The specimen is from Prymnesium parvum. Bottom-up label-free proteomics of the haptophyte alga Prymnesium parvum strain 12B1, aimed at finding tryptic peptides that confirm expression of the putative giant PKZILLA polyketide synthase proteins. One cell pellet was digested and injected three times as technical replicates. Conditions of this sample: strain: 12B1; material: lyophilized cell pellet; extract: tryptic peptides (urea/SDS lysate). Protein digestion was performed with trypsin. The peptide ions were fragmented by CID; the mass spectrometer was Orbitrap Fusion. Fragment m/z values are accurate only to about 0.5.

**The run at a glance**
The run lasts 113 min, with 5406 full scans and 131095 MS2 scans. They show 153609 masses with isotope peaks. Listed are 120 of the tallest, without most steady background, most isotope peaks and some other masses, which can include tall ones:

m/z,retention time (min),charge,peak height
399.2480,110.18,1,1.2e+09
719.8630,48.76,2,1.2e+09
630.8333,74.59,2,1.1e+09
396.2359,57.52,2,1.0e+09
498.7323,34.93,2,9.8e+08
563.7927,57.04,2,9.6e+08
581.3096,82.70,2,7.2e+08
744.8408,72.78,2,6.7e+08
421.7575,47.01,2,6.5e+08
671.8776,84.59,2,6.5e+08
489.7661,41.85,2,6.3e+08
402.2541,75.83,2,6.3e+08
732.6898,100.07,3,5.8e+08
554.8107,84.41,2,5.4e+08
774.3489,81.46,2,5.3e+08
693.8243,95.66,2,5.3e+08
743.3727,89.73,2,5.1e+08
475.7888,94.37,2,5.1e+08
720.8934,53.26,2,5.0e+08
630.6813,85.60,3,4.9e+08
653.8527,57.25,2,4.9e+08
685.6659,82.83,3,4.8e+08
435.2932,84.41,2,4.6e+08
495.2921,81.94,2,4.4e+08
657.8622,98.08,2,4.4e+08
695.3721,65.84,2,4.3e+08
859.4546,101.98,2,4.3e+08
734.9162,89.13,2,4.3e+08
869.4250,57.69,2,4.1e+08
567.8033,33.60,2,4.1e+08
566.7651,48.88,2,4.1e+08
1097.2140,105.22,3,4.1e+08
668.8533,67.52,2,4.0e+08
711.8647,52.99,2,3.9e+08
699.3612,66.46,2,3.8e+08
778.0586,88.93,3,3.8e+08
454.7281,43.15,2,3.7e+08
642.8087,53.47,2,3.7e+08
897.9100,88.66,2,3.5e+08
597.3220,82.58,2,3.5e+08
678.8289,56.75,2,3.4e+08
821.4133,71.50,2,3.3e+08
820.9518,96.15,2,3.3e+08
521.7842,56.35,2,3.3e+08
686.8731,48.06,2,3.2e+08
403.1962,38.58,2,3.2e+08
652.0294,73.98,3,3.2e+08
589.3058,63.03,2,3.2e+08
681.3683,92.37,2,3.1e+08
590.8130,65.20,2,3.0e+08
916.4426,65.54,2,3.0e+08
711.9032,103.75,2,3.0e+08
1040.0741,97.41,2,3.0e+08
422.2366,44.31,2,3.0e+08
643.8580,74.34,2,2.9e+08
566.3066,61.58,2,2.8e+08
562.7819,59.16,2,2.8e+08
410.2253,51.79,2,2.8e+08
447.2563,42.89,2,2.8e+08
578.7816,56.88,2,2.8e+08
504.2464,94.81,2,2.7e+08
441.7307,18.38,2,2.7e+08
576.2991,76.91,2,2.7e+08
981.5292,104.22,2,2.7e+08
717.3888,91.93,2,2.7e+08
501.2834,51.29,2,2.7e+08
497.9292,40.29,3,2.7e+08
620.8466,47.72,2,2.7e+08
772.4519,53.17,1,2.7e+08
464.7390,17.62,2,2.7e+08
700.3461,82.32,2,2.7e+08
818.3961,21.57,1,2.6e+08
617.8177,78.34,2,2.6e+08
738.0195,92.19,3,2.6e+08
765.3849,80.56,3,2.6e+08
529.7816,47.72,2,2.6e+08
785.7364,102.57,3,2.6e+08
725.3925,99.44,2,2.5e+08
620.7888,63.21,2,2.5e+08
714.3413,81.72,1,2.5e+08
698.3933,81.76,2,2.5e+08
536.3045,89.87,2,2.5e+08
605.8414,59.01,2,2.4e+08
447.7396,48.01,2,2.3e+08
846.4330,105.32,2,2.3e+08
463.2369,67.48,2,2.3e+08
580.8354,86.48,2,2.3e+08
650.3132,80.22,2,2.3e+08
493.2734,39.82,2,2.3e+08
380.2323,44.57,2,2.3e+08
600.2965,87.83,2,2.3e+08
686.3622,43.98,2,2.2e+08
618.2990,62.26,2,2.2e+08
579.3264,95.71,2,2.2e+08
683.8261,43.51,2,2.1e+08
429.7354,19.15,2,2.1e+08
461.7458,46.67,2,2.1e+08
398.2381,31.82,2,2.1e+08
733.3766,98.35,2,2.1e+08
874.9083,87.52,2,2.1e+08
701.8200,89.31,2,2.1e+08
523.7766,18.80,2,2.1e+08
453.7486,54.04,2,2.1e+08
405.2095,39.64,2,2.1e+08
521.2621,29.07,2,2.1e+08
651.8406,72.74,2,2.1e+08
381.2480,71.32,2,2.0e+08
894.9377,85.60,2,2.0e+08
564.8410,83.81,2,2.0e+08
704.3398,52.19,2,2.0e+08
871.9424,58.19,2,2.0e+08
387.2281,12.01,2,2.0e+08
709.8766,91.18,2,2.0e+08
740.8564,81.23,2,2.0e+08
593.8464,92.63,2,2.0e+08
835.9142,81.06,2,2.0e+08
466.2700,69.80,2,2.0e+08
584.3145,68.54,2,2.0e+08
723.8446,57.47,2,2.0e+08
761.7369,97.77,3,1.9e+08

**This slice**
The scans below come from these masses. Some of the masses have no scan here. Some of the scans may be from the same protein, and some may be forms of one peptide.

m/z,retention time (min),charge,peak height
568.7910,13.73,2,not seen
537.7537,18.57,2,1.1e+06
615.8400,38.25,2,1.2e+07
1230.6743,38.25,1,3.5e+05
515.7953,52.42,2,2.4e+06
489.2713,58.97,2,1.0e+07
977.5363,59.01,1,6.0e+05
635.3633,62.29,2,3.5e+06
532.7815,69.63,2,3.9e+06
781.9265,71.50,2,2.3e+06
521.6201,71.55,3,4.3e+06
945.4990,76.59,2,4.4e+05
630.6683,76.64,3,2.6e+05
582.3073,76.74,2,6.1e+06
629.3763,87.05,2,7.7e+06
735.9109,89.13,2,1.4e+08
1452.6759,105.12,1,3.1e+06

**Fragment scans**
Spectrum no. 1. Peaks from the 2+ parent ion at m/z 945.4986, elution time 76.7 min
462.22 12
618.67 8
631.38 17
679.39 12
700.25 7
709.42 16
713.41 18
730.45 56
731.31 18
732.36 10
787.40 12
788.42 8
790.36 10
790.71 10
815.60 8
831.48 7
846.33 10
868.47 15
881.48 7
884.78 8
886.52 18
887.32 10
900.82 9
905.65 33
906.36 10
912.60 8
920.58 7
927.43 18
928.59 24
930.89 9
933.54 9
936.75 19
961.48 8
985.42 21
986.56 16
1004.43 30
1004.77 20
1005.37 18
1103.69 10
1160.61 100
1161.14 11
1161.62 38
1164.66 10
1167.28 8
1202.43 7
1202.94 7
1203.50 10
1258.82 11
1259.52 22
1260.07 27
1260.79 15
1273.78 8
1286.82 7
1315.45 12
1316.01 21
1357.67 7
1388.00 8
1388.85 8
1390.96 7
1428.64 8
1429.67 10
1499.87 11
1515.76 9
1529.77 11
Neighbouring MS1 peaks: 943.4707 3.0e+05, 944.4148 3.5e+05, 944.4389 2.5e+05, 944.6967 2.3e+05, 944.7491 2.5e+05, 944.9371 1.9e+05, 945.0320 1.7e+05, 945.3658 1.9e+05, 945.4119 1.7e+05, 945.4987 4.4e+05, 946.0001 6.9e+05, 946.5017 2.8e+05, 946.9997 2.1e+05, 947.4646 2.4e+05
Assignment: GAM(+15.99)VQQVGVVDTAGVTLTK 0.99
Protein: NAD(P)-binding domain-containing protein (AB1Y20_020616, A0AB34JXU5)
Assignments:
ion	m/z
y4	462.22
y6	618.67
b6	631.38
b7-NH3	713.41
b7	730.45
b7+i	731.31
b8	787.40
b8+i	788.42
y8	790.71
b9-H2O	868.47
y17^2	881.48
b9	886.52
b9+i	887.32
y9	905.65
prec-H2O^2	936.75
b10	985.42
b10+i	986.56
y10	1004.43
y11	1103.69
y12	1160.61
y13	1259.52
y14	1388.00
y14+i	1388.85
b15	1428.64
y15	1515.76
b16	1529.77

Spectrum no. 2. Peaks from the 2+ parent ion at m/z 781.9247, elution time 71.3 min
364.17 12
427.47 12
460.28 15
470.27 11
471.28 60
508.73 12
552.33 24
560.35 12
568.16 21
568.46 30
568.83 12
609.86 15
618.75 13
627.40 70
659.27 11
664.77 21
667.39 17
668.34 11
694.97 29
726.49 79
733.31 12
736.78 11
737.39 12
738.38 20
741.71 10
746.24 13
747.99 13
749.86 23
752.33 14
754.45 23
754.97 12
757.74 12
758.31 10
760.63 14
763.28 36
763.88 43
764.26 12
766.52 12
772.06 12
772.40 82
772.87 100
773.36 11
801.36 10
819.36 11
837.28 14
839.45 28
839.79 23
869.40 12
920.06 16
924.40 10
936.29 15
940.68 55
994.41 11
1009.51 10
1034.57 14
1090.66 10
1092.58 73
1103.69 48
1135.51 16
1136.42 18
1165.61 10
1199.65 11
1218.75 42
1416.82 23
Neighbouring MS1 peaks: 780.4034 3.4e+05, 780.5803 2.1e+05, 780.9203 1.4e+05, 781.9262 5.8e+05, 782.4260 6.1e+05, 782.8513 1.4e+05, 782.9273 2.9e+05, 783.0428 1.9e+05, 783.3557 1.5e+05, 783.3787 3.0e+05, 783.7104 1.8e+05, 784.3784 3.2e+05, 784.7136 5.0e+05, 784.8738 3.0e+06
Assignment: SSGLDYTIVRPGGLK 0.99
Protein: NAD(P)-binding domain-containing protein (AB1Y20_020616, A0AB34JXU5)
Assignments:
ion	m/z
b5	460.28
y5	471.28
y10^2	552.33
y11^2	609.86
y6	627.40
y13^2	694.97
y7	726.49
prec-H2O^2	772.87
b8-H2O	819.36
b8	837.28
y8	839.45
y9	940.68
b10	1092.58
y10	1103.69
y11	1218.75
b14	1416.82

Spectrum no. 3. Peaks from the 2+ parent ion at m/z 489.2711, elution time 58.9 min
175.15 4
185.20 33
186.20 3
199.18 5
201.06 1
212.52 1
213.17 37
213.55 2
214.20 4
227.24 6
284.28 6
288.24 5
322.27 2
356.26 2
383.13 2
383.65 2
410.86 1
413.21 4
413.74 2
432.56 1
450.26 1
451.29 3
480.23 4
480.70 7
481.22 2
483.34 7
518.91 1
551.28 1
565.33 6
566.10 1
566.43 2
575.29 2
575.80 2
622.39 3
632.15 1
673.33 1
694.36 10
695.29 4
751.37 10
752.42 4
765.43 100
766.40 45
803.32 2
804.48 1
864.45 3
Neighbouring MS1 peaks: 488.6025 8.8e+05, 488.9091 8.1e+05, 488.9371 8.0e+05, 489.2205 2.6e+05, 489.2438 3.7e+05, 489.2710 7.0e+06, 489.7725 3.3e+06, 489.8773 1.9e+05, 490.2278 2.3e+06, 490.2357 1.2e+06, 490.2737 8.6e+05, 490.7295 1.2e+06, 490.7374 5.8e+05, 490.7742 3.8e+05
Assignment: LVAENYLR 0.99
Protein: NAD(P)-binding domain-containing protein (AB1Y20_020616, A0AB34JXU5)
Assignments:
ion	m/z
y1	175.15
a2	185.20
b2	213.17
b3	284.28
y2	288.24
y6^2	383.13
b4	413.21
y3	451.29
y4	565.33
y5	694.36
y5+i	695.29
y6	765.43
y6+i	766.40
b7	803.32
y7	864.45

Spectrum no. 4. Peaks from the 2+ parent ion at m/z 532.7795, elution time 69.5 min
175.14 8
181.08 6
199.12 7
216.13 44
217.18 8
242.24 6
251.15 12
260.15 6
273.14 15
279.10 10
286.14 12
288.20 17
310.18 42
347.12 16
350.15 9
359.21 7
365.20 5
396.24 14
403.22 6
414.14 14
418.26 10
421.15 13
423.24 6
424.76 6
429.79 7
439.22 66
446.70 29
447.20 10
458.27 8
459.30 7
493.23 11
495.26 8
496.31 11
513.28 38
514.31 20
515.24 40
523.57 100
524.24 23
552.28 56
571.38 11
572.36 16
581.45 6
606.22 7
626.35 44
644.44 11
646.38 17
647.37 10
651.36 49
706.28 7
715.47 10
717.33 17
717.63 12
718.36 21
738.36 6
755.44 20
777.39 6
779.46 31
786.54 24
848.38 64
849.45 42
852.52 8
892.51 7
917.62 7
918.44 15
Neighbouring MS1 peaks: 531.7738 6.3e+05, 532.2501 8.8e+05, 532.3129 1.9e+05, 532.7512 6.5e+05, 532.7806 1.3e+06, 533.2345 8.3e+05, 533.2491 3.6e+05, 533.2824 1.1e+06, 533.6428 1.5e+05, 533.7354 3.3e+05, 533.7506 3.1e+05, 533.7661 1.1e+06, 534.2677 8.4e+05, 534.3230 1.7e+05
Assignment: MFAAEGVAIR 0.98
Protein: DRTGG domain-containing protein (AB1Y20_011979, A0AB34IN73)
Assignments:
ion	m/z
y1	175.14
a2	251.15
b2	279.10
y2	288.20
b3	350.15
y3	359.21
b4-H2O	403.22
b4	421.15
y4	458.27
y5	515.24
prec-H2O^2	523.57
y6	644.44
b7	706.28
y7	715.47
b8	777.39
y8	786.54

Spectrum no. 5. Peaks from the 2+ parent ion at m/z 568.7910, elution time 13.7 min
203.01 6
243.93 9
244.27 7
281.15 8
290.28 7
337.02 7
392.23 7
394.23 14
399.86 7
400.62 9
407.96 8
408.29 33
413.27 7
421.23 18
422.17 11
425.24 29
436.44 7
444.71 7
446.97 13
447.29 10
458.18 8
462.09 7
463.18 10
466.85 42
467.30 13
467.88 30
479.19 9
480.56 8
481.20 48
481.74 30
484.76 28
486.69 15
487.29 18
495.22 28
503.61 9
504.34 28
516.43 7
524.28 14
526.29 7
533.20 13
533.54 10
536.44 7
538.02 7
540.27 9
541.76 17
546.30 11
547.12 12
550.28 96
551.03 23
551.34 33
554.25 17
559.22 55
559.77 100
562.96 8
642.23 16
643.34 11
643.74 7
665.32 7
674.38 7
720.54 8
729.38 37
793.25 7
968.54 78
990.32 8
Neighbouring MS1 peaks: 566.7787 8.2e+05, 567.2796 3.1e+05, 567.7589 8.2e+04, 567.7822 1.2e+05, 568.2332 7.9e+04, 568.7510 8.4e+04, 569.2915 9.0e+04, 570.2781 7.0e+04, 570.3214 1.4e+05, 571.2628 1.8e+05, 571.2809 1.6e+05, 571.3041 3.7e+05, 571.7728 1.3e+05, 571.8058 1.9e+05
Assignment: APPAASPAGGGQR 0.99
Protein: Calmodulin (AB1Y20_016095, A0AB34JYK5)
Assignments:
ion	m/z
y9^2	400.62
b5	408.29
y10^2	436.44
a6	467.30
y11^2	484.76
b6	495.22
y12^2	533.20
prec-H2O^2	559.77
y7	642.23
y8	729.38
y11	968.54

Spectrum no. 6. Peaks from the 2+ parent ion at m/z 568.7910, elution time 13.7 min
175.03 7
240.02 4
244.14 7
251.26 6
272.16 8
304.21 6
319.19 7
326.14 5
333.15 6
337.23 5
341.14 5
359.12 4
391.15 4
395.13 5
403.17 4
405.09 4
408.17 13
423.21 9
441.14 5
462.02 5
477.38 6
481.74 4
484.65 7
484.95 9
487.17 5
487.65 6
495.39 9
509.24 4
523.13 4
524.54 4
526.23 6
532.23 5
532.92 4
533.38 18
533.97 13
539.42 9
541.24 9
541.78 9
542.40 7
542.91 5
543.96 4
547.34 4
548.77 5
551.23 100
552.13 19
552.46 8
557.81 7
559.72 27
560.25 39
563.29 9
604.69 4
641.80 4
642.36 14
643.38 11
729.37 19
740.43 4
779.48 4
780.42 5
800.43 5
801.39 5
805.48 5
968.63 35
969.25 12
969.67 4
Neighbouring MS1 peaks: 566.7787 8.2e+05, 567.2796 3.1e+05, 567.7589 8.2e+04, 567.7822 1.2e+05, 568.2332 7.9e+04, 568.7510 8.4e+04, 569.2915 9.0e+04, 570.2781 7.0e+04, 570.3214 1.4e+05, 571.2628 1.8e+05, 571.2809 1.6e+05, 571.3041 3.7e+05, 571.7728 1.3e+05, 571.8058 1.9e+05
Same precursor as scan 5 and at about the same time. Recurring here: scan 5's b5, b6, y7, y8, y11, y11^2 and y12^2.
Assignment: APPAASPAGGGQR 0.99
Protein: Calmodulin (AB1Y20_016095, A0AB34JYK5)
Assignments:
ion	m/z
y1	175.03
b4-H2O	319.19
b4	337.23
b5	408.17
b6-H2O	477.38
y11^2	484.95
b6	495.39
y12^2	533.38
prec-H2O^2	560.25
y7	642.36
y8	729.37
y9	800.43
y11	968.63

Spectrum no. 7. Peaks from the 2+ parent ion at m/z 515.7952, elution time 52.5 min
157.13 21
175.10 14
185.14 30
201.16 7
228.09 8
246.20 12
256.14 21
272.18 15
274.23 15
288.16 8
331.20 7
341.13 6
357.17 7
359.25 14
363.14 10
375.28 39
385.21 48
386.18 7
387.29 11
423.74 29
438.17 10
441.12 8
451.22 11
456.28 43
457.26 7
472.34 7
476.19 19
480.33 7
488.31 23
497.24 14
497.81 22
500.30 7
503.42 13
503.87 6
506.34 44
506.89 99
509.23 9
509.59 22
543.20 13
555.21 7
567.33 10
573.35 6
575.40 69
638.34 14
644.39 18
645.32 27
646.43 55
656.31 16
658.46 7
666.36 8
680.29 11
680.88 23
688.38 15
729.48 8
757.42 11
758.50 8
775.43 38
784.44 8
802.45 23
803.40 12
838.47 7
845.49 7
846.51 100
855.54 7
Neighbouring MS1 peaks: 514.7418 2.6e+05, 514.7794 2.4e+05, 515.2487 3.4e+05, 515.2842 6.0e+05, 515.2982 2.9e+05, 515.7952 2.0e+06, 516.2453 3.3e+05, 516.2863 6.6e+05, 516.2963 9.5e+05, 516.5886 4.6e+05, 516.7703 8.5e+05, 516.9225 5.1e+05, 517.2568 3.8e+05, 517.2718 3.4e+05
Assignment: ALAEASITVR 0.99
Protein: NAD(P)-binding domain-containing protein (AB1Y20_020616, A0AB34JXU5)
Assignments:
ion	m/z
a2 or y1-H2O	157.13
y1	175.10
b2	185.14
a3	228.09
b3	256.14
y2	274.23
y5^2	288.16
y3	375.28
b4	385.21
b4+i	386.18
y8^2	423.74
b5-H2O	438.17
b5	456.28
b5+i	457.26
y9^2	480.33
y4	488.31
prec-H2O^2	506.89
b6	543.20
y5	575.40
b7-H2O	638.34
y6	646.43
b7	656.31
a8	729.48
b8	757.42
y7	775.43
b9-H2O	838.47
y8	846.51

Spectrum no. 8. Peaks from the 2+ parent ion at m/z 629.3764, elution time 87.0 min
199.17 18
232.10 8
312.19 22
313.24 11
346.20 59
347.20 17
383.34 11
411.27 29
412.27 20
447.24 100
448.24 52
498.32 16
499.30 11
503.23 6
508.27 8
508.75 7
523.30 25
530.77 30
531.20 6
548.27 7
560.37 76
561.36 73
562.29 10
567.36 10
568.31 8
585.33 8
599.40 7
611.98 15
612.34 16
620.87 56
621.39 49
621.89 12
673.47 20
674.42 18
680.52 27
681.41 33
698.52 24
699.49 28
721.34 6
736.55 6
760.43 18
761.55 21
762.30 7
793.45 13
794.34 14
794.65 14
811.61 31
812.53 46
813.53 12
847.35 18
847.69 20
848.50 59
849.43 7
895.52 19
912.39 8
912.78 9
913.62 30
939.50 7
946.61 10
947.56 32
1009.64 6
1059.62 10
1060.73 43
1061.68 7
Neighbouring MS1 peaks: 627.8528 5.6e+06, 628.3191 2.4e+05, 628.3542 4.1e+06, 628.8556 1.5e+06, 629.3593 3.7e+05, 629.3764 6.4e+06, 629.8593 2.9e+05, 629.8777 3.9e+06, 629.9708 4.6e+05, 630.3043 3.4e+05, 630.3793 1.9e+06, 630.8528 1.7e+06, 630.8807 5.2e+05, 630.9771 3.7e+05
Assignment: VVLVSSILTNGR 0.99
Protein: NAD(P)-binding domain-containing protein (AB1Y20_020616, A0AB34JXU5)
Assignments:
ion	m/z
b2	199.17
y2	232.10
b3	312.19
y3	346.20
a4	383.34
b4	411.27
y4	447.24
b5	498.32
y5	560.37
b6-H2O	567.36
b6	585.33
y6	673.47
b7-H2O	680.52
b7	698.52
y7	760.43
b8	811.61
y9	946.61
b10-NH3	1009.64
y10	1059.62

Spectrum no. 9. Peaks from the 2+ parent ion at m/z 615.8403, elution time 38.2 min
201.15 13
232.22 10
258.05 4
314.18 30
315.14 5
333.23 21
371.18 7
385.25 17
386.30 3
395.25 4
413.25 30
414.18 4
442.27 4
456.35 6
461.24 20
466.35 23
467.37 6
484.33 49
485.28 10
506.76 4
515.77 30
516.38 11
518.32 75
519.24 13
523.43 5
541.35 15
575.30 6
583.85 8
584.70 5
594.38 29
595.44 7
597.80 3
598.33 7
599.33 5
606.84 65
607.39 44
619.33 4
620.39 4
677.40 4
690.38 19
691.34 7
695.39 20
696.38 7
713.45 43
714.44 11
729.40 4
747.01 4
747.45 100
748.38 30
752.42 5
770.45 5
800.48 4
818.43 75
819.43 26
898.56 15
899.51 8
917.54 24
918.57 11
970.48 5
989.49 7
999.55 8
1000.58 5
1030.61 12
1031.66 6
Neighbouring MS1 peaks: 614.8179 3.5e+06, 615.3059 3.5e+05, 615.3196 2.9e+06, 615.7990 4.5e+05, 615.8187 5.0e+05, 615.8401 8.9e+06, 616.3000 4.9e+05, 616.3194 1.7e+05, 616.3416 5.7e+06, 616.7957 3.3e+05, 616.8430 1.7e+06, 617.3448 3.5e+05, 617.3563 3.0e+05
Assignment: TVLVAGATGQTGR 0.99
Protein: NAD(P)-binding domain-containing protein (AB1Y20_020616, A0AB34JXU5)
Assignments:
ion	m/z
b2	201.15
y2	232.22
b3	314.18
y3	333.23
a4	385.25
b4-H2O	395.25
b4	413.25
b4+i	414.18
a5	456.35
y4	461.24
b5-H2O	466.35
b5-H2O+i	467.37
b5	484.33
b5+i	485.28
y11^2	515.77
y5	518.32
y5+i	519.24
b6-H2O	523.43
b6	541.35
b7-H2O	594.38
b7-H2O+i	595.44
prec-H2O^2	606.84
y6	619.33
y7	690.38
y7+i	691.34
b8-H2O	695.39
b8-H2O+i	696.38
b8	713.45
b8+i	714.44
y8-H2O	729.40
y8	747.45
y8+i	748.38
b9-H2O	752.42
b9	770.45
y9-H2O	800.48
y9	818.43
y9+i	819.43
b10	898.56
y10	917.54
y10+i	918.57
b11	999.55
b11+i	1000.58
y11	1030.61
y11+i	1031.66

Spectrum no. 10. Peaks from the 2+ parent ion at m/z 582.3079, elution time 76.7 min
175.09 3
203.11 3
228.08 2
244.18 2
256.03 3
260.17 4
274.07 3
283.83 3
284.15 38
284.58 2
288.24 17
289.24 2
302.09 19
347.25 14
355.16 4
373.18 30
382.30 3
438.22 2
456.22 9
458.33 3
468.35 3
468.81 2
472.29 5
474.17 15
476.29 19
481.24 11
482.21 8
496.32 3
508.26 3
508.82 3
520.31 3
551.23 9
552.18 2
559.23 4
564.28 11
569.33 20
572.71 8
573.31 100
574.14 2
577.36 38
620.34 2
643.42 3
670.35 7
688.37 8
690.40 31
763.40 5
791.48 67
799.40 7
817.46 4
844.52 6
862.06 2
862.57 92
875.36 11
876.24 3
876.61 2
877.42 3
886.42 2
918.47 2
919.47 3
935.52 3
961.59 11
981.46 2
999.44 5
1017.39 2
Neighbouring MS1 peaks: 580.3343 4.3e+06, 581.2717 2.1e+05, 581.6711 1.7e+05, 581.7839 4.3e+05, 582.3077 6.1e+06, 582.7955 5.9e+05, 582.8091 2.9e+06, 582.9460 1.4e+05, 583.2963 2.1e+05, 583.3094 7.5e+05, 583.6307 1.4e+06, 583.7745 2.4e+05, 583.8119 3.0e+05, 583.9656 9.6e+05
Assignment: DSVATLTESLK 0.99
Protein: NAD(P)-binding domain-containing protein (AB1Y20_020616, A0AB34JXU5)
Assignments:
ion	m/z
a2	175.09
b2	203.11
y2	260.17
a3	274.07
b3-H2O	284.15
b3	302.09
y3	347.25
b4-H2O	355.16
b4	373.18
b5-H2O	456.22
y4-H2O	458.33
b5	474.17
y4	476.29
y9^2	481.24
b6-H2O	569.33
prec-H2O^2	573.31
y5	577.36
b7-H2O	670.35
b7	688.37
y6	690.40
y7	791.48
b8-H2O	799.40
b8	817.46
y8-H2O	844.52
y8	862.57
b9-H2O	886.42
y9	961.59
b10-H2O	999.44
b10	1017.39

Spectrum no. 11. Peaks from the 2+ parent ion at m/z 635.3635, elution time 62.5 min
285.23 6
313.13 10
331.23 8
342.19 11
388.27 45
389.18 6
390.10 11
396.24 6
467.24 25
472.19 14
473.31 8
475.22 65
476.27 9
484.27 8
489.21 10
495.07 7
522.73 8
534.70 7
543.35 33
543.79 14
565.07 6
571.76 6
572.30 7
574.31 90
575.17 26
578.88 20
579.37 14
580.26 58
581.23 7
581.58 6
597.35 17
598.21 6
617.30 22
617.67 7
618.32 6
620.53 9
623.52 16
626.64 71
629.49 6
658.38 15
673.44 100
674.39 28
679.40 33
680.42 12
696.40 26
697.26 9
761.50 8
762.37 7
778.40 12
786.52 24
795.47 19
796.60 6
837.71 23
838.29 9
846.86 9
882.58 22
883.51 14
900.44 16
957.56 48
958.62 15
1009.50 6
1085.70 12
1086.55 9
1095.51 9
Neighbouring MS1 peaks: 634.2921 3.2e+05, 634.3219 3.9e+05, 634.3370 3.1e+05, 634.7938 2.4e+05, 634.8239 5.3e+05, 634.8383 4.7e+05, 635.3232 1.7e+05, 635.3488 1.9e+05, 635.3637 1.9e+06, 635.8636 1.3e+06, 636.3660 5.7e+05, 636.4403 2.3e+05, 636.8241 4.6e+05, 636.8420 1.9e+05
Assignment: LAGAGNLVVSGGVR 0.99
Protein: NAD(P)-binding domain-containing protein (AB1Y20_020616, A0AB34JXU5)
Assignments:
ion	m/z
a4	285.23
b4	313.13
y3	331.23
a5	342.19
y4	388.27
y4+i	389.18
b6-NH3	467.24
y5	475.22
y5+i	476.27
b6	484.27
y12^2	543.35
y6	574.31
y6+i	575.17
y13^2	578.88
b7-H2O	579.37
b7	597.35
b7+i	598.21
prec-H2O^2	626.64
y7	673.44
y7+i	674.39
b8-NH3	679.40
b8-NH3+i	680.42
b8	696.40
b8+i	697.26
b9-NH3	778.40
y8	786.52
b9	795.47
b9+i	796.60
b10	882.58
y9	900.44
y10	957.56
y10+i	958.62
y12	1085.70
y12+i	1086.55
b13	1095.51

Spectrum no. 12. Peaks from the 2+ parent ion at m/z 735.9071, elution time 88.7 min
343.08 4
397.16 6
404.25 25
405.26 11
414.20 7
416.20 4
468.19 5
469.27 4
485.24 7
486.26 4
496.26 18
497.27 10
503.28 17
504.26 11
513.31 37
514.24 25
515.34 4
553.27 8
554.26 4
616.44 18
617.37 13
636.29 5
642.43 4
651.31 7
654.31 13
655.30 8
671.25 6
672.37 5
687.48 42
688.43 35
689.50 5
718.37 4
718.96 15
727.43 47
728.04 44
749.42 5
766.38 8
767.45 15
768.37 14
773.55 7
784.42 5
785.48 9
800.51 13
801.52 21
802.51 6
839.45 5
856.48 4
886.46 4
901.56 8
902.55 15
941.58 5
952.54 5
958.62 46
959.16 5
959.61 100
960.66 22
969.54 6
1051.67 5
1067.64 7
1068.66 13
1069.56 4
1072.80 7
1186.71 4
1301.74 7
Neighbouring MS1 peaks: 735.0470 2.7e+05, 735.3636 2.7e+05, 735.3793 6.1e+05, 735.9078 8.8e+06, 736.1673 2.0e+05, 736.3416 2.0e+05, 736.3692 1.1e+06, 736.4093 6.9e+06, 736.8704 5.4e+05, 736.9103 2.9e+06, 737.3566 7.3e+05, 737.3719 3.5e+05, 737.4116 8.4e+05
Assignment: AVDNLGTIALVDAAK 0.99
Protein: NAD(P)-binding domain-containing protein (AB1Y20_020616, A0AB34JXU5)
Assignments:
ion	m/z
y4	404.25
b5-NH3	496.26
y5	503.28
b5	513.31
b6-NH3	553.27
b6-NH3+i	554.26
y6	616.44
b7-NH3	654.31
b7	671.25
y7	687.48
b8-H2O	766.38
b8-NH3	767.45
b8	784.42
y8	800.51
y9	901.56
y10-NH3	941.58
y10	958.62
b11	1067.64

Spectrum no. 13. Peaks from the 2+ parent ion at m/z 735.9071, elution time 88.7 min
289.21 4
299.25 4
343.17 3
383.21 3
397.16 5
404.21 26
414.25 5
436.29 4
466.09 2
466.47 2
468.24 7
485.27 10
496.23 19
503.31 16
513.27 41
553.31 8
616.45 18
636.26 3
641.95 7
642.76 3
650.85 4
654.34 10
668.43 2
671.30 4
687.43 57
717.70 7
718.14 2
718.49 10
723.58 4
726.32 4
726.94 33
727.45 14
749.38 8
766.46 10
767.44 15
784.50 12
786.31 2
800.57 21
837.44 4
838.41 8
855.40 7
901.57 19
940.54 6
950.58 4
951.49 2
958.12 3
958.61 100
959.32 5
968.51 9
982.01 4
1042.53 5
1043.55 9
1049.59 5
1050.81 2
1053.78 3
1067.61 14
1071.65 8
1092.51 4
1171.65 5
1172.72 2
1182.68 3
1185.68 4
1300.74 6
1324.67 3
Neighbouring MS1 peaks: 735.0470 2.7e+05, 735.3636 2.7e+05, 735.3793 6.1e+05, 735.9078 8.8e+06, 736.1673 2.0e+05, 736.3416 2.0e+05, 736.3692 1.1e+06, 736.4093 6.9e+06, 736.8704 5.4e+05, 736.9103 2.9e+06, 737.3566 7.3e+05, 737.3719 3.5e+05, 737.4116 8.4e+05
The same precursor as scan 12 and at about the same time. The peaks in common include scan 12's b11, y4, y5, y6, y7, y8, y9 and y10.
Assignment: AVDNLGTIALVDAAK 0.99
Protein: NAD(P)-binding domain-containing protein (AB1Y20_020616, A0AB34JXU5)
Assignments:
ion	m/z
y3	289.21
b4-NH3	383.21
y4	404.21
a5 or y5-H2O	485.27
b5-NH3	496.23
y5	503.31
b5	513.27
b6-NH3	553.31
y6	616.45
y13^2	650.85
b7-NH3	654.34
b7	671.30
y7	687.43
prec-H2O^2	726.94
b8-H2O	766.46
b8-NH3	767.44
b8	784.50
y8	800.57
b9-H2O	837.44
b9-NH3	838.41
b9	855.40
y9	901.57
b10-H2O	950.58
y10	958.61
b10	968.51
b11-H2O	1049.59
b11	1067.61
y11	1071.65
b12	1182.68
y12	1185.68
y13	1300.74
b14	1324.67

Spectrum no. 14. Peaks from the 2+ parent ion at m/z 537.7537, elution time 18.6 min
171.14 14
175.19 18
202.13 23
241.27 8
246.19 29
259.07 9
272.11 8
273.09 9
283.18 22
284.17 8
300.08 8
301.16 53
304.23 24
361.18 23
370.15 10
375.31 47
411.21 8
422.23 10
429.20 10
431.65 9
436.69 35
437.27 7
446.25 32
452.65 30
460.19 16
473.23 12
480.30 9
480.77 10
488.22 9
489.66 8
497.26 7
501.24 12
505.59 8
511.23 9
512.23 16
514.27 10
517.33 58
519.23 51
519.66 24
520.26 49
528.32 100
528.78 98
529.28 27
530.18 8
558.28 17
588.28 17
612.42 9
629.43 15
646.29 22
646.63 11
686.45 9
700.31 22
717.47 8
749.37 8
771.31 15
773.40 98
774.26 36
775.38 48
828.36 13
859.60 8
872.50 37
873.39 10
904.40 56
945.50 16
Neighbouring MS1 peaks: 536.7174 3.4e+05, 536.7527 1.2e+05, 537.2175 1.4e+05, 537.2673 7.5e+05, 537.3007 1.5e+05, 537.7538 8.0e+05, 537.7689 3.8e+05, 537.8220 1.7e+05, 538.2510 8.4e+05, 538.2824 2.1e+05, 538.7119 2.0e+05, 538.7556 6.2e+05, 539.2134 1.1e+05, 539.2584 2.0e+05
Assignment: VAEEEAAAER 0.99
Protein: Uncharacterized protein (AB1Y20_015782, A0AB34JXR8)
Assignments:
ion	m/z
b2	171.14
y1	175.19
a3	272.11
b3	300.08
y2	304.23
y3	375.31
b4-H2O	411.21
b4	429.20
y4	446.25
y8^2	452.65
y9^2	488.22
y5	517.33
prec-H2O^2	528.32
b5	558.28
y6	646.29
b7	700.31
b8	771.31
y7	775.38
y8	904.40

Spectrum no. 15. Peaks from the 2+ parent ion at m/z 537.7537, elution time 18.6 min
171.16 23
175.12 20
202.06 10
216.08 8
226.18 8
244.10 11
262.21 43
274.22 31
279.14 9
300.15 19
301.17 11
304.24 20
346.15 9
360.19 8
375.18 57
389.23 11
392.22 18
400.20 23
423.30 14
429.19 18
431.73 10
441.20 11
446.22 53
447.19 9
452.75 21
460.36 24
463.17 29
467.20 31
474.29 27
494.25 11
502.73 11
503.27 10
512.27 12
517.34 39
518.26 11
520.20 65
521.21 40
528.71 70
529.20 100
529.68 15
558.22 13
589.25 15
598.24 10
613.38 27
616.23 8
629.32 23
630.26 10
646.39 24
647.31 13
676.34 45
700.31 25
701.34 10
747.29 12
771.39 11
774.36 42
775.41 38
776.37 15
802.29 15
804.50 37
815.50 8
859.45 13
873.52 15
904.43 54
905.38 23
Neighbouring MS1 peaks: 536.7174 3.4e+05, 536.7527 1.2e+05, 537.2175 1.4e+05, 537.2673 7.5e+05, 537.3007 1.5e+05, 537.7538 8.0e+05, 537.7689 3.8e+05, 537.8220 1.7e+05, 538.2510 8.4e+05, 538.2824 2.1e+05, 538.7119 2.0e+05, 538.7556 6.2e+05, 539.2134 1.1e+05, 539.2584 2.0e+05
Same precursor as scan 14 and at about the same time. Shared peaks include scan 14's y2, y3, y4, y5, y6, y7, y8 and y8^2.
Assignment: VAEEEAAAER 0.99
Protein: Uncharacterized protein (AB1Y20_015782, A0AB34JXR8)
Assignments:
ion	m/z
b2	171.16
y1	175.12
b3	300.15
y2	304.24
y3	375.18
b4	429.19
y4	446.22
y4+i	447.19
y8^2	452.75
y5	517.34
y5+i	518.26
prec-H2O^2	528.71
b5	558.22
b6	629.32
b6+i	630.26
y6	646.39
y6+i	647.31
b7	700.31
b7+i	701.34
b8	771.39
y7	775.41
y7+i	776.37
y8	904.43
y8+i	905.38

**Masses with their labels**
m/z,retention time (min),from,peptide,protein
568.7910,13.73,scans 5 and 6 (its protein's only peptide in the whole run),APPAASPAGGGQR,Calmodulin (A0AB34JYK5) (rests on one peptide)
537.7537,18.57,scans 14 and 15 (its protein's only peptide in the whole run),VAEEEAAAER,Uncharacterized protein (A0AB34JXR8) (rests on one peptide)
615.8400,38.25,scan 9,TVLVAGATGQTGR,NAD(P)-binding domain-containing protein (A0AB34JXU5)
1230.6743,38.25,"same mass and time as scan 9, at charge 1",TVLVAGATGQTGR,NAD(P)-binding domain-containing protein (A0AB34JXU5)
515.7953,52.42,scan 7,ALAEASITVR,NAD(P)-binding domain-containing protein (A0AB34JXU5)
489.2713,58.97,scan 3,LVAENYLR,NAD(P)-binding domain-containing protein (A0AB34JXU5)
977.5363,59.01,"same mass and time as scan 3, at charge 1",LVAENYLR,NAD(P)-binding domain-containing protein (A0AB34JXU5)
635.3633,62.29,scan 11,LAGAGNLVVSGGVR,NAD(P)-binding domain-containing protein (A0AB34JXU5)
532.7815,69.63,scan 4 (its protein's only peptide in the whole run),MFAAEGVAIR,DRTGG domain-containing protein (A0AB34IN73) (rests on one peptide)
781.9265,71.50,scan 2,SSGLDYTIVRPGGLK,NAD(P)-binding domain-containing protein (A0AB34JXU5)
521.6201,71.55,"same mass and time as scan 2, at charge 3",SSGLDYTIVRPGGLK,NAD(P)-binding domain-containing protein (A0AB34JXU5)
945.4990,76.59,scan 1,GAM(+15.99)VQQVGVVDTAGVTLTK,NAD(P)-binding domain-containing protein (A0AB34JXU5)
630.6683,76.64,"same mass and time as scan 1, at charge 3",GAM(+15.99)VQQVGVVDTAGVTLTK,NAD(P)-binding domain-containing protein (A0AB34JXU5)
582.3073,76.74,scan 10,DSVATLTESLK,NAD(P)-binding domain-containing protein (A0AB34JXU5)
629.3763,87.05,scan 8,VVLVSSILTNGR,NAD(P)-binding domain-containing protein (A0AB34JXU5)
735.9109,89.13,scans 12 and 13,AVDNLGTIALVDAAK,NAD(P)-binding domain-containing protein (A0AB34JXU5)
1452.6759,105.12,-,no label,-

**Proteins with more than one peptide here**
- Scans 1, 2, 3, 7, 8, 9, 10, 11, 12 and 13: 9 peptides of NAD(P)-binding domain-containing protein (AB1Y20_020616, A0AB34JXU5). These scans cover residues 65-77, 83-96, 104-132, 138-148, 173-187, 194-205 and 229-251 of its 319 residues.